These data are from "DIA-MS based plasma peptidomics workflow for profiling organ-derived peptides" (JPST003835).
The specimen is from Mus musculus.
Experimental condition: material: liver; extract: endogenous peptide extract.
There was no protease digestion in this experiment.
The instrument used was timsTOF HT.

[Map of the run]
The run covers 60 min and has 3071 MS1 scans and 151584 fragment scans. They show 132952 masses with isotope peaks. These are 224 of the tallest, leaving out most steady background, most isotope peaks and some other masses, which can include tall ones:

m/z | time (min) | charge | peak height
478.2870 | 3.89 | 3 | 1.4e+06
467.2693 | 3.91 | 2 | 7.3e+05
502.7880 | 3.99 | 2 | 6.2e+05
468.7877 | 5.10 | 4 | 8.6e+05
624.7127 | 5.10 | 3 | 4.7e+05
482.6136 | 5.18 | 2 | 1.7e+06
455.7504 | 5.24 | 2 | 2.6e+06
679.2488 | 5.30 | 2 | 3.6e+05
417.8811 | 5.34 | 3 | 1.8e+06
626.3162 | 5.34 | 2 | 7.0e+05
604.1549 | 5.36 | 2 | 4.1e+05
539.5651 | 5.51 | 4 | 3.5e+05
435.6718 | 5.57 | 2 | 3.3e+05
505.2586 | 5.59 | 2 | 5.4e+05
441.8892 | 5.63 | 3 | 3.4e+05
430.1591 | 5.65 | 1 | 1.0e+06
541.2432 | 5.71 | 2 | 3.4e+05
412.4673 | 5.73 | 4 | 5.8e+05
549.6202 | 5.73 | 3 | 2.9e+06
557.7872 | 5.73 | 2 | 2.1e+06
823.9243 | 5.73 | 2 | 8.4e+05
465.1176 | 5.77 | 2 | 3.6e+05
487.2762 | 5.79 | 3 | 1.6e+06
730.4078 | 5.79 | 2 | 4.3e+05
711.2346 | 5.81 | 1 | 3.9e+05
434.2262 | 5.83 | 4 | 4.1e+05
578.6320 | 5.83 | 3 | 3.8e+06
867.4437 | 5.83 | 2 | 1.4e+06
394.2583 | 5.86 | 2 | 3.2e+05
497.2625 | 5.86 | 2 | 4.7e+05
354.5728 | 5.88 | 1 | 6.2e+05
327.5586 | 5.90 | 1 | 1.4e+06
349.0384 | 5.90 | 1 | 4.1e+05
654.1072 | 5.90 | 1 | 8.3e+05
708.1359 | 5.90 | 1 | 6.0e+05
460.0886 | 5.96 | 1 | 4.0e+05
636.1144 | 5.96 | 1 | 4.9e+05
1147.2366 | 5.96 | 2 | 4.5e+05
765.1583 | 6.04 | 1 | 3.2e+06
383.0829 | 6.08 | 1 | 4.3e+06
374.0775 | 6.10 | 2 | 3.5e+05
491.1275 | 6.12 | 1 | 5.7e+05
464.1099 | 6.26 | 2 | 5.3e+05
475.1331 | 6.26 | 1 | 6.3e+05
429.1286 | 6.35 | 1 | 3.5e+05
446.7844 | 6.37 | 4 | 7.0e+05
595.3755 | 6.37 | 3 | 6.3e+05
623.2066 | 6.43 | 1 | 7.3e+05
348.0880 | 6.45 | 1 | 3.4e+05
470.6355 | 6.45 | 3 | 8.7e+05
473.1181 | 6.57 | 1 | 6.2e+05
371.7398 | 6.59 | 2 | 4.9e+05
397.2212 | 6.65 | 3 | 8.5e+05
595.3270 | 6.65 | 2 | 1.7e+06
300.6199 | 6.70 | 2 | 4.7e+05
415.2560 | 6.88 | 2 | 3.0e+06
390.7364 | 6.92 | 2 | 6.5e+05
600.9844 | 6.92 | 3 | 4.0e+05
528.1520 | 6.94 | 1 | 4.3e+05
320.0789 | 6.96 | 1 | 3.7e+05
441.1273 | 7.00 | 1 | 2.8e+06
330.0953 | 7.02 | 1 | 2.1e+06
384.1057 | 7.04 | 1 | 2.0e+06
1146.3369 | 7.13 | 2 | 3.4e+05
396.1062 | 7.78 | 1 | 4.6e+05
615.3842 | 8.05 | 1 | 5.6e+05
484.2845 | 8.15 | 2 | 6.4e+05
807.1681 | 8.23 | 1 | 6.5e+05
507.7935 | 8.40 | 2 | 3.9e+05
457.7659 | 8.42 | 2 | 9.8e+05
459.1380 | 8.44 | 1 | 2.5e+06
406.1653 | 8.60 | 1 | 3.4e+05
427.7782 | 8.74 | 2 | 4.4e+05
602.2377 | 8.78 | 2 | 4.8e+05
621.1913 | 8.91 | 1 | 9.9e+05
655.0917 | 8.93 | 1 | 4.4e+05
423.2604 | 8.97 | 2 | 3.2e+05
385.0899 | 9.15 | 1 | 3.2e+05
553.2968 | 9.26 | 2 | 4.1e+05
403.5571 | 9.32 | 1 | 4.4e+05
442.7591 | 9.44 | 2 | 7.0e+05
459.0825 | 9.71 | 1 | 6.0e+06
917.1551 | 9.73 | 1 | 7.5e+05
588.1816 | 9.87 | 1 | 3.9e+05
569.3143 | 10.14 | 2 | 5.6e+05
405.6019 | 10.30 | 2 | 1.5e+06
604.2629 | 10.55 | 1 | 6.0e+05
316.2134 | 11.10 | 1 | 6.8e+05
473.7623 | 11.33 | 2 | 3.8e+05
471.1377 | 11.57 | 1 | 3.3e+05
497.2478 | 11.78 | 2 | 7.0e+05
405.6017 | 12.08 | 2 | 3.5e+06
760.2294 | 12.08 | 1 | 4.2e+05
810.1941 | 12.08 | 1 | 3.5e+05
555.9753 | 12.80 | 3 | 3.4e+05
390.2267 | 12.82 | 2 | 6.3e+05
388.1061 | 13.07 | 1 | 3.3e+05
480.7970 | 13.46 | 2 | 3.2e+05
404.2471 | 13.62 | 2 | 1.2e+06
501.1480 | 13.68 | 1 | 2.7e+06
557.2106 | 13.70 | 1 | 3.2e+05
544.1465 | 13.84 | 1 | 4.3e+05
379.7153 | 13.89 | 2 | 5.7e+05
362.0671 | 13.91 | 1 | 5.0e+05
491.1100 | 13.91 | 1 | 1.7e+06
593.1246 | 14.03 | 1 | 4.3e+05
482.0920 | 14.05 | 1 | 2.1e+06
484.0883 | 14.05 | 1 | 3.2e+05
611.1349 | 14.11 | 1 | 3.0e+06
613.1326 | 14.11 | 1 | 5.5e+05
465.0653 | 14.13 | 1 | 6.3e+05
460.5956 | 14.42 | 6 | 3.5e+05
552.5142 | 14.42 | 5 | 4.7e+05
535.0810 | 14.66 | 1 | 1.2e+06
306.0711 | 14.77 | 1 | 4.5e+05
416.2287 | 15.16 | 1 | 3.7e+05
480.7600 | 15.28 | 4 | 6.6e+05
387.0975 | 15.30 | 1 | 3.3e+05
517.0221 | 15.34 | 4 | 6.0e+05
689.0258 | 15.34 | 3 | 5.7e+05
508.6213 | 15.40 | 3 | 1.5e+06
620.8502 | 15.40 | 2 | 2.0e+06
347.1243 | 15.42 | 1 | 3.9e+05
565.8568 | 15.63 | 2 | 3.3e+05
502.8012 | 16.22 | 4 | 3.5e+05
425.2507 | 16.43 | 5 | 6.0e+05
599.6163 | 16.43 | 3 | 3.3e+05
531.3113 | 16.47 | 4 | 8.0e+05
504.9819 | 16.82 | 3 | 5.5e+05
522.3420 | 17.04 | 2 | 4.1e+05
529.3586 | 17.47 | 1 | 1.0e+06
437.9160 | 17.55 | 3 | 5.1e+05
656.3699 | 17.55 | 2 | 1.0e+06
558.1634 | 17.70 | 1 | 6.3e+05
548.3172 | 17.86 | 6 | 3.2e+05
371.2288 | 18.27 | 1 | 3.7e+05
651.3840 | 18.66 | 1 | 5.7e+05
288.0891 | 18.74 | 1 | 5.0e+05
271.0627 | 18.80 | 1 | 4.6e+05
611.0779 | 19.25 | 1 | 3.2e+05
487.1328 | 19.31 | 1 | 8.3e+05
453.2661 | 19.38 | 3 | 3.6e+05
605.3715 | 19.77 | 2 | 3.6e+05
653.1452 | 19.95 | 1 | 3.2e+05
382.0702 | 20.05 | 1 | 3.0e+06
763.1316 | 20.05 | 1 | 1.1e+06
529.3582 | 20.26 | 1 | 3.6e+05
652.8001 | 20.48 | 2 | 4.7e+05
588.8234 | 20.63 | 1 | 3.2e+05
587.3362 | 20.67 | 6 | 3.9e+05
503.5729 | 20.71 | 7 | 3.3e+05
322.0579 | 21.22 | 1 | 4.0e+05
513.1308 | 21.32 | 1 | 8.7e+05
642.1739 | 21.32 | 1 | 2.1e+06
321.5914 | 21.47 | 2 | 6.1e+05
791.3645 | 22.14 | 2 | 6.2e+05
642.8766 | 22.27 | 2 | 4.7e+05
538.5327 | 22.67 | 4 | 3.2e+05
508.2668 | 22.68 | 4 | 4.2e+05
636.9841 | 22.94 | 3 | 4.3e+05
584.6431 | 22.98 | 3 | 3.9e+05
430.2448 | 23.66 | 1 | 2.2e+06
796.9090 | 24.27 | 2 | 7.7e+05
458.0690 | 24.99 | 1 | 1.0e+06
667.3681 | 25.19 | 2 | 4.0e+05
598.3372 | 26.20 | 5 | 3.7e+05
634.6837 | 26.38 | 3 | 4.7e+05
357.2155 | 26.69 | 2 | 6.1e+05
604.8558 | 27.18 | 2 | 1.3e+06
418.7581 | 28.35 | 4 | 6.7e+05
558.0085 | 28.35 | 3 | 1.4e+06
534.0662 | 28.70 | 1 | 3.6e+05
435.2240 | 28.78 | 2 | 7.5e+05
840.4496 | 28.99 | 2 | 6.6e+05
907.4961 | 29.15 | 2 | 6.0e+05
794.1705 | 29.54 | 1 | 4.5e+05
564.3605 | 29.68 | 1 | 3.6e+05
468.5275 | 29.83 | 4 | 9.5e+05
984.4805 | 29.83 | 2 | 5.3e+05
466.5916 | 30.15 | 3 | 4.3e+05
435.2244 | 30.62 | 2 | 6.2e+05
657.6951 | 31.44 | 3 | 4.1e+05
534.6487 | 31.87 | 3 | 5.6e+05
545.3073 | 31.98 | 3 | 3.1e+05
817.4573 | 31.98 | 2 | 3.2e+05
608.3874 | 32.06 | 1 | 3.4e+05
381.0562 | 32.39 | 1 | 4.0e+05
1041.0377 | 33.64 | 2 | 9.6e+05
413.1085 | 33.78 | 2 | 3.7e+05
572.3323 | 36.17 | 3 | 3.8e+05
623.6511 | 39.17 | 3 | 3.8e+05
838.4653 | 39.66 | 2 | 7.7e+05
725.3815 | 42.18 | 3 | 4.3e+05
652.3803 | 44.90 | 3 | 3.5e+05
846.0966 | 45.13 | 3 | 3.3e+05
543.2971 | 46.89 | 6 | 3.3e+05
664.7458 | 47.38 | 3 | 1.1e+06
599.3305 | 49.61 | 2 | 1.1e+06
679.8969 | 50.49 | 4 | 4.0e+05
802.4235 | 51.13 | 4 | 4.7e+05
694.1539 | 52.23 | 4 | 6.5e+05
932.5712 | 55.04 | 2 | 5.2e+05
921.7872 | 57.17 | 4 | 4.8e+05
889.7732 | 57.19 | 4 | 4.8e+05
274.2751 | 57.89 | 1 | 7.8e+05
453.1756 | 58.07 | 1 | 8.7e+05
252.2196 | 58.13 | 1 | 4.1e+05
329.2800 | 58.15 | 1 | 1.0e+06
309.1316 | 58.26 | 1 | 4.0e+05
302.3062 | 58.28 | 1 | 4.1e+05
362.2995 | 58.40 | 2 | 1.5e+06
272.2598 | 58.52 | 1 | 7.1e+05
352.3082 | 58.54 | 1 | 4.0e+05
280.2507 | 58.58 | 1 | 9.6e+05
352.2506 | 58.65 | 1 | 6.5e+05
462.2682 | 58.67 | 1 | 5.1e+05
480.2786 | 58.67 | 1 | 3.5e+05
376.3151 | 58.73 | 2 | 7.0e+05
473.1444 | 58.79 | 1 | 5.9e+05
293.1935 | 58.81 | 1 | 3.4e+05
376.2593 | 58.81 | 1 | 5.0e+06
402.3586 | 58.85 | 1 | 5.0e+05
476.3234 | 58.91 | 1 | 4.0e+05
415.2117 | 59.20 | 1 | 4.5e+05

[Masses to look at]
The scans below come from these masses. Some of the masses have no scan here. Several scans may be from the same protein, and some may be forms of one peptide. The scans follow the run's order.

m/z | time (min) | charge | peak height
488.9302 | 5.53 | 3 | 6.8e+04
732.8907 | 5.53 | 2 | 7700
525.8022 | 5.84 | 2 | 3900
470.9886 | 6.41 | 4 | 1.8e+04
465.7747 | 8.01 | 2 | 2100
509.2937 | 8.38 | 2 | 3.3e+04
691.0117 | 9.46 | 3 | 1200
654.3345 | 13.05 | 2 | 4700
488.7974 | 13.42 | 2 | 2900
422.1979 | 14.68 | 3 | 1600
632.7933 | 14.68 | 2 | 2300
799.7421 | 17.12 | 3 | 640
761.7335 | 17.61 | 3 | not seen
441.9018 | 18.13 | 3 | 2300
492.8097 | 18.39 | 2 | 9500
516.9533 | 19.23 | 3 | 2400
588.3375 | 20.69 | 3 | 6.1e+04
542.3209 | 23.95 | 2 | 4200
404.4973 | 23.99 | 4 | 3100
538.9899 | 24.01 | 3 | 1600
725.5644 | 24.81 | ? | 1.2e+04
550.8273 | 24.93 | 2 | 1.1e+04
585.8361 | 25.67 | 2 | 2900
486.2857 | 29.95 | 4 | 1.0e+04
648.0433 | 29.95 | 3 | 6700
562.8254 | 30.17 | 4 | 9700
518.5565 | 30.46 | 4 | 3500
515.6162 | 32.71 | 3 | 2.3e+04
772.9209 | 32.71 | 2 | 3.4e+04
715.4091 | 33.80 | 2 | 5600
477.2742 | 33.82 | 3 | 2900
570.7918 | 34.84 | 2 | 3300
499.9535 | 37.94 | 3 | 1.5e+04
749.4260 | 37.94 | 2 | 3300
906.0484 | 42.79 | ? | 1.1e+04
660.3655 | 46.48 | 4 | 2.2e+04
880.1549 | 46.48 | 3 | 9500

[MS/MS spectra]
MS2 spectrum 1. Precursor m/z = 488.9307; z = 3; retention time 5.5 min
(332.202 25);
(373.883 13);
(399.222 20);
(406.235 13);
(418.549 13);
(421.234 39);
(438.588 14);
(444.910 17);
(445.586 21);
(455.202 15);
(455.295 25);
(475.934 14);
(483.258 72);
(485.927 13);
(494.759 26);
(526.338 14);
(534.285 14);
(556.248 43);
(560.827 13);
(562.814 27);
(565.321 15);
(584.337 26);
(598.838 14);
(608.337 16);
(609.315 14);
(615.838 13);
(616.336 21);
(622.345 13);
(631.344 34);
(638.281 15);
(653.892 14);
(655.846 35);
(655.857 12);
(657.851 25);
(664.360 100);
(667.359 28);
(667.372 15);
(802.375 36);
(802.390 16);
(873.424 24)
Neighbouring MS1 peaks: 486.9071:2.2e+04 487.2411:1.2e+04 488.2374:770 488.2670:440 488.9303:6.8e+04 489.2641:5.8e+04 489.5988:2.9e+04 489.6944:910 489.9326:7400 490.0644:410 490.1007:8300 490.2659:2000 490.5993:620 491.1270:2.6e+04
Shortlist:
* HPKTKAFVTHGGAN: very strong
Fragment annotation: {"664.360": "y13 2+", "483.258": "precursor-NH3 3+", "556.248": "y6", "655.846": "y13-NH3 2+", "631.344": "b12 2+", "657.851": "b13-H2O 2+", "332.202": "b6 2+", "873.424": "y9", "802.390": "y8", "565.321": "b10-H2O 2+", "455.202": "y5", "638.281": "y7-NH3", "526.338": "int. PKTKA", "622.345": "b12-H2O 2+", "615.838": "y12 2+"}

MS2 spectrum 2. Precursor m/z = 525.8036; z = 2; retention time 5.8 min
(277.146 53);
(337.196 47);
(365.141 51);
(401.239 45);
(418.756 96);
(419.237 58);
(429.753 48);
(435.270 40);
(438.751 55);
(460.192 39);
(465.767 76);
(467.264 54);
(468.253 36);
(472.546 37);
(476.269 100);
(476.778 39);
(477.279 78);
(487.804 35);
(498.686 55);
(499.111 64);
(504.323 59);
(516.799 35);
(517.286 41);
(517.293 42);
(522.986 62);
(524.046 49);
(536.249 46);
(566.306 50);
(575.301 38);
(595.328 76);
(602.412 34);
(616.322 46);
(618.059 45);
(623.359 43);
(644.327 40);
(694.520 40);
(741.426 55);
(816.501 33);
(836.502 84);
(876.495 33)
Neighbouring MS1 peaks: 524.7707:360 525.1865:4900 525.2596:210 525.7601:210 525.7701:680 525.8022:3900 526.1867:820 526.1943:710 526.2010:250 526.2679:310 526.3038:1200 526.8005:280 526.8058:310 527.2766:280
Shortlist:
* VDKIREYK: strong
Fragment annotation: {"476.269": "y7 2+", "418.756": "y6 2+", "836.502": "y6", "595.328": "y4", "741.426": "b6", "467.264": "y7-H2O 2+", "517.286": "precursor-NH3 2+", "516.799": "precursor-H2O 2+"}

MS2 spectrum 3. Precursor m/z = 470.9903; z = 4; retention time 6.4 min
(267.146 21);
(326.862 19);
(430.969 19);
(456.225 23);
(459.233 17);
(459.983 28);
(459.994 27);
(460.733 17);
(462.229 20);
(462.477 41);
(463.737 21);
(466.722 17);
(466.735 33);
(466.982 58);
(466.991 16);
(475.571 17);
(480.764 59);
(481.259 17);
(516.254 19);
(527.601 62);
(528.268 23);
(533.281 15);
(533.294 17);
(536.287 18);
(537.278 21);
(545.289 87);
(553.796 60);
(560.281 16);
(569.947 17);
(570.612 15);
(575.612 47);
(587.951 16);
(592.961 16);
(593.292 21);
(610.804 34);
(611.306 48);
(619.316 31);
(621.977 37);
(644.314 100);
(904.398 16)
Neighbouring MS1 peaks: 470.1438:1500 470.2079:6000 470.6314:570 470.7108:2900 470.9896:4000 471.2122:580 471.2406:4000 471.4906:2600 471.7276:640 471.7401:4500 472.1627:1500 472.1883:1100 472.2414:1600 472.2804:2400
Shortlist:
* SGRGTGQMEGRFTGQRR: strong
Fragment annotation: {"644.314": "b7", "545.289": "y9-NH3 2+", "527.601": "y14 3+", "553.796": "y9 2+", "480.764": "y8-NH3 2+", "466.982": "precursor-NH3 4+ 13C", "611.306": "y10-NH3 2+ 13C", "610.804": "y10-NH3 2+", "466.735": "precursor-NH3 4+", "619.316": "y10 2+", "516.254": "b6", "459.233": "b5", "904.398": "b9"}

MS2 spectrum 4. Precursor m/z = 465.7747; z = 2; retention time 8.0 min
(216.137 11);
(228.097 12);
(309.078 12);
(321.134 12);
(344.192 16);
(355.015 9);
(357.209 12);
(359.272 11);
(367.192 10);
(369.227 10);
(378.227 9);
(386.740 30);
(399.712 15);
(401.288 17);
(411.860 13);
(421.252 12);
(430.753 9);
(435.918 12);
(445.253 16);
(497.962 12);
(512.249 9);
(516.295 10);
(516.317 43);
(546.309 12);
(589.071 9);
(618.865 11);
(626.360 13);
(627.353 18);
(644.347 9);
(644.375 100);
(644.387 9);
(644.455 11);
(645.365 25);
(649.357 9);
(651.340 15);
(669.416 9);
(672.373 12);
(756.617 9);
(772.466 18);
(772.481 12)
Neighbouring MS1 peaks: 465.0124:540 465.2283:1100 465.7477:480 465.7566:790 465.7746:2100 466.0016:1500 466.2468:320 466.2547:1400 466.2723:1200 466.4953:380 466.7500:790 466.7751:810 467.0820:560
Shortlist:
* ASKQDLLR: strong
Fragment annotation: {"644.375": "y5", "516.317": "y4", "386.740": "y6 2+", "627.353": "y5-NH3", "772.466": "y6", "401.288": "y3", "344.192": "int. SKQ", "626.360": "y5-H2O", "421.252": "y7-H2O 2+", "216.137": "int. SK", "378.227": "y6-NH3 2+", "512.249": "b5-H2O"}

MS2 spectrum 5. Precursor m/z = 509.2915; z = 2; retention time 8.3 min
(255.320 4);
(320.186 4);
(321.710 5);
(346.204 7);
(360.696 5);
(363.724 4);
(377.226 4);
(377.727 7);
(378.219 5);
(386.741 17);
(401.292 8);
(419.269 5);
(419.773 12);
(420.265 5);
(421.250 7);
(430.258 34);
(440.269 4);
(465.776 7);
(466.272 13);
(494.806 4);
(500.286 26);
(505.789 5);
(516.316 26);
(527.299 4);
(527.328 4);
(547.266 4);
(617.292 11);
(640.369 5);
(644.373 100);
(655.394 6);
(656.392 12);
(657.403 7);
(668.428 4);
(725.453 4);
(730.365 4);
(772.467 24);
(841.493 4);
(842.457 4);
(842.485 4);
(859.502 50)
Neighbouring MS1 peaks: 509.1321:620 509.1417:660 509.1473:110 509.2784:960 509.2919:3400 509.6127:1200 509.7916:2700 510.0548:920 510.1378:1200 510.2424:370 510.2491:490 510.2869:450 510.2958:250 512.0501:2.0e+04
Relative to scan 4, this peptide measures about 87.03 Da heavier. The peaks in common include scan 4's y3, y4, y5, y6 and y6 2+.
Shortlist:
* SASKQDLLR: very strong
Fragment annotation: {"644.373": "y5", "859.502": "y7", "430.258": "y7 2+", "500.286": "precursor-H2O 2+", "516.316": "y4", "772.467": "y6", "386.741": "y6 2+", "617.292": "b6", "401.292": "y3", "465.776": "y8 2+", "421.250": "y7-H2O 2+", "377.727": "y6-H2O 2+", "378.219": "y6-NH3 2+", "730.365": "b7", "842.485": "y7-NH3", "841.493": "y7-H2O"}

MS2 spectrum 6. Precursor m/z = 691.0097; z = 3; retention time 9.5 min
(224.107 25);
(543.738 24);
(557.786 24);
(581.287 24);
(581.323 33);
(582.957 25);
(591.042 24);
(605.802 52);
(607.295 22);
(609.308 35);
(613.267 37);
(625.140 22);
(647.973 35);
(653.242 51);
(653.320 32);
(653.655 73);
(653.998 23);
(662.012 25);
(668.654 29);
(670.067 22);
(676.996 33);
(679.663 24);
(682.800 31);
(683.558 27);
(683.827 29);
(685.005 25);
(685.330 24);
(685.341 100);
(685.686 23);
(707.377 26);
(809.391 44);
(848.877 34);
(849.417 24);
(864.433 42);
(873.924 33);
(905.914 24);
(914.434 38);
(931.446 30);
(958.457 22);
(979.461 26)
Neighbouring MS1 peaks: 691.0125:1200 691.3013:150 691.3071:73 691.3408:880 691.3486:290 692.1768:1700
Shortlist:
* LPDKAAEEKMNQQGADTPK: strong
Fragment annotation: {"653.655": "y18 3+ 13C", "605.802": "b11-NH3 2+", "809.391": "y15 2+", "864.433": "y16-H2O 2+", "914.434": "b17 2+", "609.308": "y11 2+", "653.320": "y18 3+", "707.377": "b7-H2O", "979.461": "y18 2+", "685.005": "precursor-H2O 3+", "905.914": "b17-NH3 2+", "685.330": "precursor-NH3 3+", "958.457": "y9"}

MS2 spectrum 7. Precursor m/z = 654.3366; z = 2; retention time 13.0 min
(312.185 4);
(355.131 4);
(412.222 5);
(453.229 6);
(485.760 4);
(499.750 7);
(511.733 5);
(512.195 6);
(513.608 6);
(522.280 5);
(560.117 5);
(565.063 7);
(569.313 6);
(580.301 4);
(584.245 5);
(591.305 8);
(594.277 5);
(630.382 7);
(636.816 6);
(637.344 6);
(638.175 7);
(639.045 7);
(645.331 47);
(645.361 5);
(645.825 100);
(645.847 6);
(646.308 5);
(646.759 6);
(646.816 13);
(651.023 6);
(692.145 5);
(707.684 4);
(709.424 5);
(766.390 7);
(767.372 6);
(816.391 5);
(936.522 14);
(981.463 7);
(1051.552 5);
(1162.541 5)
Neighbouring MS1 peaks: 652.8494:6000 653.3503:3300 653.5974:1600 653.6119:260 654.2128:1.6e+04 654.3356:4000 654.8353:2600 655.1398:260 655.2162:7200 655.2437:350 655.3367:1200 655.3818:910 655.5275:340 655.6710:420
Shortlist:
* QQDLDRELYK: strong
Fragment annotation: {"645.825": "precursor-NH3 2+", "645.331": "precursor-H2O 2+", "936.522": "y7", "499.750": "b8 2+", "981.463": "b8-NH3", "1051.552": "y8", "412.222": "y6 2+", "355.131": "b3-NH3"}

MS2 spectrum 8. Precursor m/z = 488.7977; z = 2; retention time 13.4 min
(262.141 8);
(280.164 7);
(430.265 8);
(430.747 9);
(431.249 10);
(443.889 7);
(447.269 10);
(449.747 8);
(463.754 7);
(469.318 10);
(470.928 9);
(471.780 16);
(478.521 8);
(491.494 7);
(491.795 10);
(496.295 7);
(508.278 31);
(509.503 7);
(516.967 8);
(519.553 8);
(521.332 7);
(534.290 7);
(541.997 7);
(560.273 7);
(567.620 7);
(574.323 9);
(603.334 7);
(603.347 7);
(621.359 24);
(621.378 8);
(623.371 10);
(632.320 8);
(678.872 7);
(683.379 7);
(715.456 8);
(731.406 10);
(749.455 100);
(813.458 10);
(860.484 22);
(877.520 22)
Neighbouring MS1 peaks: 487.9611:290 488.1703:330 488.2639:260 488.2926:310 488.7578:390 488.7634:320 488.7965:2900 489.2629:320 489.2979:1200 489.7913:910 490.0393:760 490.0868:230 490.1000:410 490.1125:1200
Shortlist:
* VQKLFVDK: strong
Fragment annotation: {"749.455": "y6", "508.278": "y4", "621.359": "y5", "877.520": "y7", "860.484": "y7-NH3", "469.318": "b4", "813.458": "b7-NH3", "430.747": "y7-NH3 2+", "262.141": "y2", "715.456": "b6", "603.347": "y5-H2O"}

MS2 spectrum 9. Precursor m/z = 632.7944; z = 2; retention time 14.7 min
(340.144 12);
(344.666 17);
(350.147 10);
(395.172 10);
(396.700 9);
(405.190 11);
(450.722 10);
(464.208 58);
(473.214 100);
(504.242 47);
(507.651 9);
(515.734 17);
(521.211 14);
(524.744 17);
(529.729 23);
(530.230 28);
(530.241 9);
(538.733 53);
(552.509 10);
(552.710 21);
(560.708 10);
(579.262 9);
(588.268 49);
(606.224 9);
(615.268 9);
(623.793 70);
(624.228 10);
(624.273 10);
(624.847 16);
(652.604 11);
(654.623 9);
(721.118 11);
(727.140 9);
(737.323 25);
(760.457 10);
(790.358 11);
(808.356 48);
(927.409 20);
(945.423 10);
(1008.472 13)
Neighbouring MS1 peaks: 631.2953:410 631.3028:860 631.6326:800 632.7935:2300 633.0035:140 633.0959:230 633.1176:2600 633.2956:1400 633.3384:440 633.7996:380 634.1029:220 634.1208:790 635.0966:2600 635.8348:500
Shortlist:
* EQHDNIAHMVA: very strong
Fragment annotation: {"473.214": "b8 2+", "623.793": "precursor-H2O 2+", "464.208": "b8-H2O 2+", "538.733": "b9 2+", "588.268": "b10 2+", "808.356": "b7", "504.242": "y9 2+", "530.230": "b9-H2O 2+ 13C", "737.323": "b6", "529.729": "b9-H2O 2+", "927.409": "b8-H2O", "340.144": "int. AHM", "790.358": "b7-H2O", "624.273": "precursor-NH3 2+", "945.423": "b8", "395.172": "b3", "606.224": "b5-H2O", "579.262": "b10-H2O 2+"}

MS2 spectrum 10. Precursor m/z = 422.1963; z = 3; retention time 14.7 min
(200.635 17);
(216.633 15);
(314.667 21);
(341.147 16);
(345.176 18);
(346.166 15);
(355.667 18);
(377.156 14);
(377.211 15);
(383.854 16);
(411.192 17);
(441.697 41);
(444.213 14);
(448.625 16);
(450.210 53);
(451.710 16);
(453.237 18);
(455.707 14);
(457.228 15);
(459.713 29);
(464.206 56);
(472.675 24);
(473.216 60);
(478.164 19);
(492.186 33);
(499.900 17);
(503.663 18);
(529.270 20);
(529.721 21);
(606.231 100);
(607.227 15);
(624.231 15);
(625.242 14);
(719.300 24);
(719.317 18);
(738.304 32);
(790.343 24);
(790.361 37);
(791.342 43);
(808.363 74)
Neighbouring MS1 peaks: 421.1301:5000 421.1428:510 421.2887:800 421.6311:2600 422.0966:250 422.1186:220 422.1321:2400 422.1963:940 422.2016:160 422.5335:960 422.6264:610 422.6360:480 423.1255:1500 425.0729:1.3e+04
Shortlist:
* EQHDNIAHMVA: strong
Fragment annotation: {"606.231": "b5-H2O", "808.363": "b7", "473.216": "b8 2+", "464.206": "b8-H2O 2+", "791.342": "b7-NH3", "492.186": "b4-H2O", "790.343": "b7-H2O", "529.721": "b9-H2O 2+", "719.317": "b6-H2O", "457.228": "y4", "624.231": "b5", "377.156": "b3-H2O"}

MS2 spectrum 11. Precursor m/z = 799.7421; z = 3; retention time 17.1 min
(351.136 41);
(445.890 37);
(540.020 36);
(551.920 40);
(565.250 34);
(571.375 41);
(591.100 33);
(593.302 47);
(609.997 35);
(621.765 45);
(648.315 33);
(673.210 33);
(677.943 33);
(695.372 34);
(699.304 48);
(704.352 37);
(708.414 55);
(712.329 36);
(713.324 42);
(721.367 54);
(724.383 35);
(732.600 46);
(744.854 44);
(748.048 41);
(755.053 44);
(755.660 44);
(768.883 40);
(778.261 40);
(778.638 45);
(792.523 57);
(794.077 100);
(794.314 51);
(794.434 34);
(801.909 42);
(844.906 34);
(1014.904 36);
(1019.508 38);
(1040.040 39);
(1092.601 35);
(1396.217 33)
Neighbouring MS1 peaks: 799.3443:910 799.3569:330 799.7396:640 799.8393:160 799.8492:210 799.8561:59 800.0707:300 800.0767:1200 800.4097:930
Shortlist:
* HPKTKAFVTHGGANGVYEAIYH: weak
Fragment annotation: {"794.077": "precursor-NH3 3+", "744.854": "y14 2+", "1040.040": "b20 2+"}

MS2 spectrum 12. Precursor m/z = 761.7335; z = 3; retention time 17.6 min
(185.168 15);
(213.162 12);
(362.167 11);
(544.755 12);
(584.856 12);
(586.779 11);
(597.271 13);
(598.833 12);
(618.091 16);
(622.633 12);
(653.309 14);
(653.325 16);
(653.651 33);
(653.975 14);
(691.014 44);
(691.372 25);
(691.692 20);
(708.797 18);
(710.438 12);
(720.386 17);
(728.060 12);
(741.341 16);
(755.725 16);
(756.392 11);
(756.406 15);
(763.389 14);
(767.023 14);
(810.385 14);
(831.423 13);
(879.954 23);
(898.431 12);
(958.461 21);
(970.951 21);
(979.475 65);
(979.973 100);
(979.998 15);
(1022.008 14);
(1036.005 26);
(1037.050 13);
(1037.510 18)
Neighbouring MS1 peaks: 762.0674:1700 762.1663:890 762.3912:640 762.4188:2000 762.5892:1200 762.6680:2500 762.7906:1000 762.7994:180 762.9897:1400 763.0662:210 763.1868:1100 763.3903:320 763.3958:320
Shortlist:
* VLLPDKAAEEKMNQQGADTPK: weak
Fragment annotation: {"979.973": "y18 2+ 13C", "979.475": "y18 2+", "691.014": "y19 3+", "1036.005": "y19 2+", "958.461": "y9", "970.951": "y18-NH3 2+", "720.386": "b13 2+", "755.725": "precursor-H2O 3+", "185.168": "a2", "213.162": "b2"}

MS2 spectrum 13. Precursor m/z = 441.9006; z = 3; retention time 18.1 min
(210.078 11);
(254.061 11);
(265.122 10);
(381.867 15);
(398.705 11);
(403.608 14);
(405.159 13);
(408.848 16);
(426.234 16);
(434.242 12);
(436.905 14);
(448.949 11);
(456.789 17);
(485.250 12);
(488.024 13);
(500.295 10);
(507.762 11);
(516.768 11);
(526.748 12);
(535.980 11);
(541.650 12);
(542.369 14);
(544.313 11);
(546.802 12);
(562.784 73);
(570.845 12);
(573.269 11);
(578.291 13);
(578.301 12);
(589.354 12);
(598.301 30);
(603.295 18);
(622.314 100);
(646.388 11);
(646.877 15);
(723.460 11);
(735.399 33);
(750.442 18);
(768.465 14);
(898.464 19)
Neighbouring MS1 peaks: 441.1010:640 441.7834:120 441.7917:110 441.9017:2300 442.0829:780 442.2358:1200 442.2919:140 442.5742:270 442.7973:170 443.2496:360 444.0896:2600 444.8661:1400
Shortlist:
* KAPEYLHRFY: very strong
Fragment annotation: {"622.314": "y4", "562.784": "y8 2+", "735.399": "y5", "598.301": "y9 2+", "898.464": "y6", "426.234": "b4", "485.250": "y3"}

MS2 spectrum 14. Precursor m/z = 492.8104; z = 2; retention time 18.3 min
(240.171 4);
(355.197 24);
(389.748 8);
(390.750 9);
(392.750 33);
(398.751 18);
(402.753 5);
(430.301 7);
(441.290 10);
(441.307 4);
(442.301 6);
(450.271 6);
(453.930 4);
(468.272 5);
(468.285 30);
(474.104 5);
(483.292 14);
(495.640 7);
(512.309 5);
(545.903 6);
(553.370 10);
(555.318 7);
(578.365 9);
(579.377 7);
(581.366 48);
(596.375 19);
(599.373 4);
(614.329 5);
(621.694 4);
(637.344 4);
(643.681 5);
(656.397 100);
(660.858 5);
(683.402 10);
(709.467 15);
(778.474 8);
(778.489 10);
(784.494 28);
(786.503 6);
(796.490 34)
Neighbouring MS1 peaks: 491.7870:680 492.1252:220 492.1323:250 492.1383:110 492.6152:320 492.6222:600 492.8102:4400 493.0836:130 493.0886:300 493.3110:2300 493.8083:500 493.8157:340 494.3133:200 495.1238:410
Shortlist:
* SLKPEKLLG: very strong
Fragment annotation: {"656.397": "y6", "581.366": "int. PEKLL", "796.490": "b7", "392.750": "y7 2+", "784.494": "y7", "355.197": "int. KPE", "398.751": "b7 2+", "483.292": "int. KPEK", "683.402": "b6", "778.489": "b7-H2O", "389.748": "b7-H2O 2+", "430.301": "y4", "555.318": "b5"}

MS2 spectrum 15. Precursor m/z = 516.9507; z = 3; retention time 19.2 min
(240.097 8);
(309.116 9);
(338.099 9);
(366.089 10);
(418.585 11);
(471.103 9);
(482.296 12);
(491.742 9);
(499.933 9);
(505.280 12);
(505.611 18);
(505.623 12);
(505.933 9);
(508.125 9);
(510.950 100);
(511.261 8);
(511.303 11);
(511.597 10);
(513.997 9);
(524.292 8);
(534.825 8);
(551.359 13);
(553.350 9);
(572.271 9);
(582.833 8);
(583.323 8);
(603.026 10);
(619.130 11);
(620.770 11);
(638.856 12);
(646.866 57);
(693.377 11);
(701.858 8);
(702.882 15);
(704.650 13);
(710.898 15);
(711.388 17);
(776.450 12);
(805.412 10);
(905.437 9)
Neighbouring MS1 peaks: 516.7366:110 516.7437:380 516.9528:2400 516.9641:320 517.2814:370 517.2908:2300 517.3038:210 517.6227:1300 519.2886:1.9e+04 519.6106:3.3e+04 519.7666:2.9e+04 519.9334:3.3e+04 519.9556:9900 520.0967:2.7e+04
Shortlist:
* QQDLDRELYKLK: strong
Fragment annotation: {"510.950": "precursor-H2O 3+", "646.866": "y10 2+", "710.898": "y11 2+", "551.359": "y4", "776.450": "y6-NH3", "572.271": "b9-H2O 2+", "701.858": "b11 2+", "524.292": "y8-NH3 2+", "240.097": "b2-NH3"}

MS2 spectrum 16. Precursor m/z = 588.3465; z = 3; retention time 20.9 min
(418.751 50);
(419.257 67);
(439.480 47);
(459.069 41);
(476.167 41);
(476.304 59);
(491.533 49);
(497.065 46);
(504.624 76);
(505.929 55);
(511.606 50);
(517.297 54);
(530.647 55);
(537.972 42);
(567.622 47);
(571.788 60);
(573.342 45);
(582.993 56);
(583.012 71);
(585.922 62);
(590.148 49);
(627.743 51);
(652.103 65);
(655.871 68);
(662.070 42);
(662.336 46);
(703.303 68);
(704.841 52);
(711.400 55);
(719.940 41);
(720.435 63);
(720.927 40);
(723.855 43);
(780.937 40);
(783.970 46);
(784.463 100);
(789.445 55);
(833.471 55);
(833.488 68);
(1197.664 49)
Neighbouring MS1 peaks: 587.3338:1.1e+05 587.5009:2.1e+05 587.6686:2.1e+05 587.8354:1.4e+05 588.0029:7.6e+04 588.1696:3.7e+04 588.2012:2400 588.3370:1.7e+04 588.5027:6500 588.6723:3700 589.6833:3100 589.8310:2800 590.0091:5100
Shortlist:
* PVQKLFVDKIREYK: strong
Fragment annotation: {"833.488": "y13 2+", "655.871": "y10 2+", "711.400": "y11-NH3 2+", "517.297": "y8-NH3 2+", "418.751": "y6 2+", "1197.664": "y9"}

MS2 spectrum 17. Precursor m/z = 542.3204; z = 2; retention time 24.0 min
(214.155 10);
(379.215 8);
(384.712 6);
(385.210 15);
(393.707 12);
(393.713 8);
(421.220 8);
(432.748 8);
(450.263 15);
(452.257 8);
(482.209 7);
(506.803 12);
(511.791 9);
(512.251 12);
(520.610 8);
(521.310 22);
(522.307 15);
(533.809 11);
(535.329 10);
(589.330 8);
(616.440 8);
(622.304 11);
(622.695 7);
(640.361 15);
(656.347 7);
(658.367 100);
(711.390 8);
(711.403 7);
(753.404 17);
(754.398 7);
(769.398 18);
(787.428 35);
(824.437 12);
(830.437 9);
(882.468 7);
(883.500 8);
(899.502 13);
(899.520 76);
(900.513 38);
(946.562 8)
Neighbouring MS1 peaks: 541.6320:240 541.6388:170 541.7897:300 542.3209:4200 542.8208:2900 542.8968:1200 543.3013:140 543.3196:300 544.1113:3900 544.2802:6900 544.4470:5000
Shortlist:
* AILQHFNLK: very strong
Fragment annotation: {"658.367": "y5", "521.310": "y4", "769.398": "y6-NH3", "450.263": "y7 2+", "385.210": "y6-NH3 2+", "899.502": "y7", "506.803": "y8 2+", "824.437": "b7", "533.809": "precursor-NH3 2+", "393.713": "y6 2+", "882.468": "y7-NH3"}

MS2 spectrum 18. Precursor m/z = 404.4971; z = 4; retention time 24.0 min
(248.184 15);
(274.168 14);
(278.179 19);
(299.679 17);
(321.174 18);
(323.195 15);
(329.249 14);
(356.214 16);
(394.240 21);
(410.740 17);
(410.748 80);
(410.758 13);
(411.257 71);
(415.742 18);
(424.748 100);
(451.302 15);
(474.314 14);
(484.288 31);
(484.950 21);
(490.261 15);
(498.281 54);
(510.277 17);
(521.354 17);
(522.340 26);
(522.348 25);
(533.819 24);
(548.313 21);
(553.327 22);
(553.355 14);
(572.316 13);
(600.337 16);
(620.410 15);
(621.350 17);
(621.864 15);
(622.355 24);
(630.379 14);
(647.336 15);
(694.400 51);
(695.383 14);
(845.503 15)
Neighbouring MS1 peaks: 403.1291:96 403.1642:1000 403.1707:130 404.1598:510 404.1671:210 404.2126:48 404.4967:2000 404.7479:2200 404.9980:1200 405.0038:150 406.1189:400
Shortlist:
* (+42.01)-ATRRALHFVFKVK: very strong
Fragment annotation: {"424.748": "b7 2+", "498.281": "b8 2+", "694.400": "b6-NH3", "415.742": "b7-H2O 2+", "299.679": "b5 2+", "521.354": "y4", "510.277": "b4-NH3", "621.350": "b10 2+", "356.214": "b6 2+", "620.410": "y5"}

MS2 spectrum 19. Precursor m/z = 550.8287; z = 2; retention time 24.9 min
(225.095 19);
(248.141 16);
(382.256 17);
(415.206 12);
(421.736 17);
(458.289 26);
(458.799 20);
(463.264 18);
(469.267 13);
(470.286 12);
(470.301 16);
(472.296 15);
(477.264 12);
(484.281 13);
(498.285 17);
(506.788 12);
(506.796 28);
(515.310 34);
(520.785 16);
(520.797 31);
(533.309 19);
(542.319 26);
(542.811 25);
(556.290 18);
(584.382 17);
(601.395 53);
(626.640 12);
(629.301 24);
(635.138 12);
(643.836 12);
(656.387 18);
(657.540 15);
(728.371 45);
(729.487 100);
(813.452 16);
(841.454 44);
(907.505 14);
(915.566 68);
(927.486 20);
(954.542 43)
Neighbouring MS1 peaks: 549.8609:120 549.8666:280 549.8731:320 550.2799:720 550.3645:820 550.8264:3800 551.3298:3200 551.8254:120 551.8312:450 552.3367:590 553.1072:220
Shortlist:
* ANWKEVLLK: very strong
Fragment annotation: {"729.487": "y6", "915.566": "y7", "601.395": "y5", "728.371": "b6", "841.454": "b7", "954.542": "b8", "515.310": "y8 2+", "506.796": "y8-NH3 2+", "458.289": "y7 2+", "542.319": "precursor-NH3 2+", "629.301": "b5", "470.301": "int. KEVL", "469.267": "b8-NH3 2+"}

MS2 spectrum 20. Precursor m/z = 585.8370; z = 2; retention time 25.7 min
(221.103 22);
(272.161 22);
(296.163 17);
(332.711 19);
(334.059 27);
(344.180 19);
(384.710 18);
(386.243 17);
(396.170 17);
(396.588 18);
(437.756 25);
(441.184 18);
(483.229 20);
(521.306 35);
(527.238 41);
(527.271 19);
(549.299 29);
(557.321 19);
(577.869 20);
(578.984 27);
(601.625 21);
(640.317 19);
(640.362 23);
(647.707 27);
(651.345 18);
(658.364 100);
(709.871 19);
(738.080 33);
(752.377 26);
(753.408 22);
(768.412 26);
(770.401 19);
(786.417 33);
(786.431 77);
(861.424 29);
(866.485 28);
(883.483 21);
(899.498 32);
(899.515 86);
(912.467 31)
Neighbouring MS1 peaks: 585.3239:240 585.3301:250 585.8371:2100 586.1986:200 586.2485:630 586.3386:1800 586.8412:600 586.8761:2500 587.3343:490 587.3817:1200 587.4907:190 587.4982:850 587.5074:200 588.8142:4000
Compared with scan 17, this peptide measures about 87.03 Da heavier. Shared peaks include scan 17's y4, y5 and y7.
Shortlist:
* SAILQHFNLK: strong
Fragment annotation: {"658.364": "y5", "899.515": "y7", "786.431": "y6", "527.238": "int. QHFN", "521.306": "y4", "272.161": "b3"}

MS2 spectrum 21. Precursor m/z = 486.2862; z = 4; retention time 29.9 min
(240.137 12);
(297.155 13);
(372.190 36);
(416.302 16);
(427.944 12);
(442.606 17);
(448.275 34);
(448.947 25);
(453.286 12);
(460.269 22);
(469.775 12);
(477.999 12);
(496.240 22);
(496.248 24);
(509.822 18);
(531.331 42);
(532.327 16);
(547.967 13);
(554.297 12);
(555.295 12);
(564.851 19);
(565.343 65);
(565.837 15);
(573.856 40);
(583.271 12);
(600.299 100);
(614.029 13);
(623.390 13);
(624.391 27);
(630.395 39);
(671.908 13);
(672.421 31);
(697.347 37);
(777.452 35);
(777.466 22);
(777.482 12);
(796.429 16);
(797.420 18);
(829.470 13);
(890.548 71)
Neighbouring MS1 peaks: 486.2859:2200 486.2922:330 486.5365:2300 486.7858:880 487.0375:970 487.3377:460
Shortlist:
* NKELDPVQKLFVDKIR: very strong
Fragment annotation: {"600.299": "b5", "890.548": "y7", "565.343": "y9-NH3 2+", "531.331": "y4", "573.856": "y9 2+", "630.395": "y5", "697.347": "b6", "372.190": "b3", "777.452": "y13-NH3 2+", "448.275": "y11 3+", "777.466": "y6", "564.851": "y9-H2O 2+", "509.822": "y8 2+", "416.302": "y3", "796.429": "b7", "671.908": "y11 2+", "623.390": "y10 2+", "583.271": "b5-NH3", "453.286": "int. PVQK"}

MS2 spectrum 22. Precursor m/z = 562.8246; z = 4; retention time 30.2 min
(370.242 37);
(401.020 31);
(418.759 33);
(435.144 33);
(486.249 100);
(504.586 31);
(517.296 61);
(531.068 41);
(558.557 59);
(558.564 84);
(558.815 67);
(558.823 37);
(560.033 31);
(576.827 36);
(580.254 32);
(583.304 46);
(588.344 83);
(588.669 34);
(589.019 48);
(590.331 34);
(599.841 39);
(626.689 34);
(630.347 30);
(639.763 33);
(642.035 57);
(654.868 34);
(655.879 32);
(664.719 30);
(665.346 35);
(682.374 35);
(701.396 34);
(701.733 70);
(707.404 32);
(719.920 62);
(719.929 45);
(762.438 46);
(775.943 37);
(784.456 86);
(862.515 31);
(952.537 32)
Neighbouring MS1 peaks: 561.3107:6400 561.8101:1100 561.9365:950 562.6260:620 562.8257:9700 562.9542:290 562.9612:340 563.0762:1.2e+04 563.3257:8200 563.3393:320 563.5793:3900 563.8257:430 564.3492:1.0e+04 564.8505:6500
Shortlist:
* KELDPVQKLFVDKIREYK: very strong
Fragment annotation: {"486.249": "b4", "558.564": "precursor-NH3 4+", "588.344": "y14 3+", "701.733": "b17 3+ 13C", "558.815": "precursor-NH3 4+ 13C", "719.920": "y11 2+", "517.296": "b9-H2O 2+", "762.438": "b13-NH3 2+", "583.304": "b5", "599.841": "b10 2+", "370.242": "int. QKL", "665.346": "b6-NH3", "682.374": "b6", "701.396": "b17 3+", "590.331": "y9-H2O 2+", "626.689": "y15 3+", "418.759": "y6 2+", "655.879": "y10 2+", "707.404": "y17 3+"}

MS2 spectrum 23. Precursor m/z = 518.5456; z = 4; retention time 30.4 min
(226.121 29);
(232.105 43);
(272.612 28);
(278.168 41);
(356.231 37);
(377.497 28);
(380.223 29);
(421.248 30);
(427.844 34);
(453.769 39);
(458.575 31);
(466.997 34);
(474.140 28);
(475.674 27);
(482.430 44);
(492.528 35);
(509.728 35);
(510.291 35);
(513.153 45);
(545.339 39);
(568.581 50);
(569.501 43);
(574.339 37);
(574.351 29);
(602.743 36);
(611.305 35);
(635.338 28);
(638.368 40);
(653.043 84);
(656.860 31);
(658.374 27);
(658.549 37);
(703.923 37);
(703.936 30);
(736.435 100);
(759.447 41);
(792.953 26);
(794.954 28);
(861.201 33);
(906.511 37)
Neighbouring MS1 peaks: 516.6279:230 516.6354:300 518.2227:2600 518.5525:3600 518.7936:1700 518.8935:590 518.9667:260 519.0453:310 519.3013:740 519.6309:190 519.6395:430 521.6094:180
Relative to scan 21, the neutral mass is about 129.04 Da heavier. Moved by the same mass, divided by the ion's charge: that scan's y3 to 545.339 (y4 here), y5 to 759.447 (y6 here), y6 to 906.511 (y7 here), y8 2+ to 574.351 (y9 2+ here), y9 2+ to 638.368 (y10 2+ here).
Shortlist:
* NKELDPVQKLFVDKIRE: very strong
Fragment annotation: {"736.435": "y12 2+", "653.043": "y16 3+", "759.447": "y6", "638.368": "y10 2+", "545.339": "y4", "906.511": "y7", "356.231": "int. VQK", "510.291": "y8 2+", "656.860": "b11 2+", "226.121": "b2-NH3", "574.351": "y9 2+", "380.223": "y6 2+"}

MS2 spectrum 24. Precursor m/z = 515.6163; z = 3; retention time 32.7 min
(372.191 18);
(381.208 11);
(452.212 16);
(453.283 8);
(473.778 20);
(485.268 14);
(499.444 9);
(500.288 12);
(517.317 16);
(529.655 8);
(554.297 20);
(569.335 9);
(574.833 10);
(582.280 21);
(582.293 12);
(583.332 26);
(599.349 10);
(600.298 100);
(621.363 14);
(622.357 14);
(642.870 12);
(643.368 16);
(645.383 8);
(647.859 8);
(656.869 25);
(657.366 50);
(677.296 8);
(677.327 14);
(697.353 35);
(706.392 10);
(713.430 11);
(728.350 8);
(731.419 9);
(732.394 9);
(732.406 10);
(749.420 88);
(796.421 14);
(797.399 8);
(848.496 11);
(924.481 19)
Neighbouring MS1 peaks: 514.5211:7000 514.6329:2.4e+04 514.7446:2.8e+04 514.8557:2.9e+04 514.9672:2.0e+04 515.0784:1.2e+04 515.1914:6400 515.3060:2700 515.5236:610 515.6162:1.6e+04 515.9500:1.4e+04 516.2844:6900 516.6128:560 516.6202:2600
Relative to scan 21, this peptide measures about 397.29 Da lighter. Shared peaks include scan 21's b3, b5, b6 and b7.
Shortlist:
* NKELDPVQKLFVD: very strong
Fragment annotation: {"600.298": "b5", "749.420": "y6", "697.353": "b6", "583.332": "b10 2+", "656.869": "b11 2+", "924.481": "b8", "372.191": "b3", "517.317": "int. QKLF", "796.421": "b7", "621.363": "y5", "485.268": "b4", "582.293": "b5-H2O", "848.496": "y7", "732.394": "y6-NH3", "731.419": "y6-H2O", "647.859": "b11-H2O 2+", "453.283": "int. PVQK"}

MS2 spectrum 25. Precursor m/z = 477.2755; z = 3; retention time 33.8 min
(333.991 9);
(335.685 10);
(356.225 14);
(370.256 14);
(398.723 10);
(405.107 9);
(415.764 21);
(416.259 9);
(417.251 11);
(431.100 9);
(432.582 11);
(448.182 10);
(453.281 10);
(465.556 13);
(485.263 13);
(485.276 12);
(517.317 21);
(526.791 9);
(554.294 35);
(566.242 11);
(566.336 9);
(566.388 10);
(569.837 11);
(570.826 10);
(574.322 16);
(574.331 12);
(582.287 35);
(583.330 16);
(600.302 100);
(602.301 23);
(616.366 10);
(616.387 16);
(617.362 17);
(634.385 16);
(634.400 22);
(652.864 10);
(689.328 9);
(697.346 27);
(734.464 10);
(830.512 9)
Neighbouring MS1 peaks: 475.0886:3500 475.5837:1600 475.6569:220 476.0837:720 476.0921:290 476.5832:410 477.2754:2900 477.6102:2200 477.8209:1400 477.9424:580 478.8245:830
Against scan 24, this peptide measures about 115.02 Da lighter. Shared peaks include scan 24's b4, b5, b6 and b10 2+. Shifted by that mass: scan 24's y6 to 634.385 (y5 here).
Shortlist:
* NKELDPVQKLFV: very strong
Fragment annotation: {"600.302": "b5", "582.287": "b5-H2O", "697.346": "b6", "517.317": "int. QKLF", "415.764": "y7 2+", "617.362": "y5-NH3", "583.330": "b10 2+", "634.385": "y5", "485.276": "b4", "574.331": "b10-H2O 2+", "453.281": "int. PVQK", "830.512": "y7", "526.791": "b9 2+"}

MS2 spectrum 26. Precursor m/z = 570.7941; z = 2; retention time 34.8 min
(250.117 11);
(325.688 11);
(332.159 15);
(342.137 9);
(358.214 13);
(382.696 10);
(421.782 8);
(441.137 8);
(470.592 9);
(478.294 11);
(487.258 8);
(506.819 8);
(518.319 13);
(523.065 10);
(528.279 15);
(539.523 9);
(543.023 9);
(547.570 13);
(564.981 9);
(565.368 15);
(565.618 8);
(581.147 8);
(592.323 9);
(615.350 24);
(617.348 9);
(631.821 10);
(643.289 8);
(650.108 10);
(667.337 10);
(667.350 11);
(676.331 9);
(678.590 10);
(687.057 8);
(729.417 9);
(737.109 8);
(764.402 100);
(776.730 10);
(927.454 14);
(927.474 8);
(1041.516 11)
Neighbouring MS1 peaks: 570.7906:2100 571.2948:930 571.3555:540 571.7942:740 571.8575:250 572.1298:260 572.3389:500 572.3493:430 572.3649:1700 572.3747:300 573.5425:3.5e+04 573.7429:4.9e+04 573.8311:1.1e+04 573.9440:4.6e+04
Shortlist:
* VNYPFLEKM: very strong
Fragment annotation: {"764.402": "y6", "615.350": "int. PFLEK", "358.214": "int. PFL", "1041.516": "y8", "667.350": "y5", "927.474": "y7", "487.258": "b8-H2O 2+"}

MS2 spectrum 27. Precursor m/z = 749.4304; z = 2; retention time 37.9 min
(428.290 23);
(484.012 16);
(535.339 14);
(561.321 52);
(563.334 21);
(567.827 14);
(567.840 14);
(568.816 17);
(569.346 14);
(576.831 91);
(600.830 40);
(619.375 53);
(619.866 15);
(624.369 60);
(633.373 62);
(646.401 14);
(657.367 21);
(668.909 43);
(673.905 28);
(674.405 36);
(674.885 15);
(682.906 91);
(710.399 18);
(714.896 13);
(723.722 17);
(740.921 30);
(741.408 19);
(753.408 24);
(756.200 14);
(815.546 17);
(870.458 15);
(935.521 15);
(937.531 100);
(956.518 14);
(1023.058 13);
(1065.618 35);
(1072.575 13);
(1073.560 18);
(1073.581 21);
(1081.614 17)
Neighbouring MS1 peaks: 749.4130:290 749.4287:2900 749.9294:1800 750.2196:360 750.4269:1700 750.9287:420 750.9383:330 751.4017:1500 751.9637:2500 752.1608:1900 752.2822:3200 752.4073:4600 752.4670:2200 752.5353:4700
Relative to scan 17, the neutral mass is about 414.22 Da heavier. Moved by the same mass, divided by the ion's charge: scan 17's y4 to 935.521 (y8 here), y5 to 1072.575 (y9 here), y6 2+ to 600.830 (y10 2+ here), y7 2+ to 657.367 (y11 2+ here).
Shortlist:
* AILQHFNLKSLVD: very strong
Fragment annotation: {"937.531": "b8", "682.906": "b12 2+", "576.831": "b10 2+", "633.373": "b11 2+", "624.369": "b11-H2O 2+", "561.321": "y5", "600.830": "y10 2+", "674.405": "y6", "1065.618": "b9", "740.921": "precursor-NH3 2+", "673.905": "b12-H2O 2+", "428.290": "int. KSLV", "657.367": "y11 2+", "563.334": "b5", "710.399": "b6", "935.521": "y8", "567.827": "b10-H2O 2+", "535.339": "a5", "1072.575": "y9"}

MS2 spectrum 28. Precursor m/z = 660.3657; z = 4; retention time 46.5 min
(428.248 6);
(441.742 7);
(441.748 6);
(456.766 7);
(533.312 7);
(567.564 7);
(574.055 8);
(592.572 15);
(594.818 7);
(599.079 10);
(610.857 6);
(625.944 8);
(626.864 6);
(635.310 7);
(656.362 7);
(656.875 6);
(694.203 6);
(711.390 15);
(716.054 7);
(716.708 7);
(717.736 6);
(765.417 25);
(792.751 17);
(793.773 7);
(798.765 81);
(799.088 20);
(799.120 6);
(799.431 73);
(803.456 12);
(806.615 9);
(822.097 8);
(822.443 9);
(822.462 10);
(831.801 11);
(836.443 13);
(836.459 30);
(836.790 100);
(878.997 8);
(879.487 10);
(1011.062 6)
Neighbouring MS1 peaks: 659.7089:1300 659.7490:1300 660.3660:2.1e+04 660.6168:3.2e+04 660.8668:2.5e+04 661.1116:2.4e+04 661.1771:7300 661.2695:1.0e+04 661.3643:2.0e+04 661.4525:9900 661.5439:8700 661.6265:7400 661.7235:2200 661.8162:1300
Shortlist:
* VMEKPSPLLVGREFVRQYYTLL: strong
Fragment annotation: {"798.765": "b20 3+", "836.459": "b21 3+", "803.456": "y20 3+", "822.443": "y13 2+", "878.997": "y14 2+", "441.742": "b8 2+", "656.362": "b17 3+", "717.736": "y18 3+"}

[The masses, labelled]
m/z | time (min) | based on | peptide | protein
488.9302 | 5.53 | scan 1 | HPKTKAFVTHGGAN | Ugt2b17
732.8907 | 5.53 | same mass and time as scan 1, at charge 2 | HPKTKAFVTHGGAN | Ugt2b17
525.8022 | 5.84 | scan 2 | VDKIREYK | Atp5pf
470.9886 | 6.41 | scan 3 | SGRGTGQMEGRFTGQRR | G3bp2
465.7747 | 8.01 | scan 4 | ASKQDLLR | Sec14l2
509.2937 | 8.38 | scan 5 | SASKQDLLR | Sec14l2
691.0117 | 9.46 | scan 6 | LPDKAAEEKMNQQGADTPK | Sec14l2
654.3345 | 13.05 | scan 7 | QQDLDRELYK | Atp5pf
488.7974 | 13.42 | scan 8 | VQKLFVDK | Atp5pf
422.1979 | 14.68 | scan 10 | EQHDNIAHMVA | Ugt2b17
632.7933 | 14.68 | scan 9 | EQHDNIAHMVA | Ugt2b17
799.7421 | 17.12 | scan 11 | HPKTKAFVTHGGANGVYEAIYH (uncertain) | Ugt2b17, if the peptide is right
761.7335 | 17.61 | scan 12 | VLLPDKAAEEKMNQQGADTPK (uncertain) | Sec14l2, if the peptide is right
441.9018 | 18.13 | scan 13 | KAPEYLHRFY | G3bp2
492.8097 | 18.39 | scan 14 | SLKPEKLLG | Baat
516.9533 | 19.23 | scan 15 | QQDLDRELYKLK | Atp5pf
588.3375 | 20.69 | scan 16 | PVQKLFVDKIREYK | Atp5pf
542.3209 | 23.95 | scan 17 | AILQHFNLK | Cyp2e1
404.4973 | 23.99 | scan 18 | (+42.01)-ATRRALHFVFKVK | Glod4
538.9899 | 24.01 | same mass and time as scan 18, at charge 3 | (+42.01)-ATRRALHFVFKVK | Glod4
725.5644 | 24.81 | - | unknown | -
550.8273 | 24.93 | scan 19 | ANWKEVLLK | Sec14l2
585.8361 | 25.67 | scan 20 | SAILQHFNLK | Cyp2e1
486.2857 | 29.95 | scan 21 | NKELDPVQKLFVDKIR | Atp5pf
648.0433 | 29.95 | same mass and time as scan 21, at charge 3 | NKELDPVQKLFVDKIR | Atp5pf
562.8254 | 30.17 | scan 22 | KELDPVQKLFVDKIREYK | Atp5pf
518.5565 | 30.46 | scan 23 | NKELDPVQKLFVDKIRE | Atp5pf
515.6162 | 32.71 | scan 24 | NKELDPVQKLFVD | Atp5pf
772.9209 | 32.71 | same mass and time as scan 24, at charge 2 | NKELDPVQKLFVD | Atp5pf
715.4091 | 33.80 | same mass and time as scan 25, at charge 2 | NKELDPVQKLFV | Atp5pf
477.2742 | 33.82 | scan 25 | NKELDPVQKLFV | Atp5pf
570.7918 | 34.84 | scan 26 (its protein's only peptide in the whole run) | VNYPFLEKM | Itih4 (rests on one peptide)
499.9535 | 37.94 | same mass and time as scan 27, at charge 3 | AILQHFNLKSLVD | Cyp2e1
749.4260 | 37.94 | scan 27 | AILQHFNLKSLVD | Cyp2e1
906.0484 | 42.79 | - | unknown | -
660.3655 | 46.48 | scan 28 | VMEKPSPLLVGREFVRQYYTLL | G3bp2 (or a close relative)
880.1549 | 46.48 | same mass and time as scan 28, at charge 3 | VMEKPSPLLVGREFVRQYYTLL | G3bp2 (or a close relative)

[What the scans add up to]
- Scans 1, 9 and 10: 2 peptides of UDP-glucuronosyltransferase 2B17 (Ugt2b17, P17717). These scans cover residues 366-379 and 399-409 of its 530 residues. Scan 11 may belong here too.
- Scans 2, 7, 8, 15, 16, 21, 22, 23, 24 and 25: 10 peptides of ATP synthase peripheral stalk subunit F6, mitochondrial (Atp5pf, P97450). These scans cover residues 33-51 and 68-79 of its 108 residues.
- Scans 3, 13 and 28: 3 peptides of Ras GTPase-activating protein-binding protein 2 (G3bp2, P97379). These scans cover residues 2-23, 25-34 and 466-482 of its 482 residues. 1 of the peptides could also come from a close relative.
- Scans 4, 5, 6 and 19: 4 peptides of SEC14-like protein 2 (Sec14l2, Q99J08). These scans cover residues 114-122, 222-230 and 385-403 of its 403 residues. Scan 12 may belong here too.
- Scans 17, 20 and 27: 3 peptides of Cytochrome P450 2E1 (Cyp2e1, Q05421). These scans cover residues 452-465 of its 493 residues.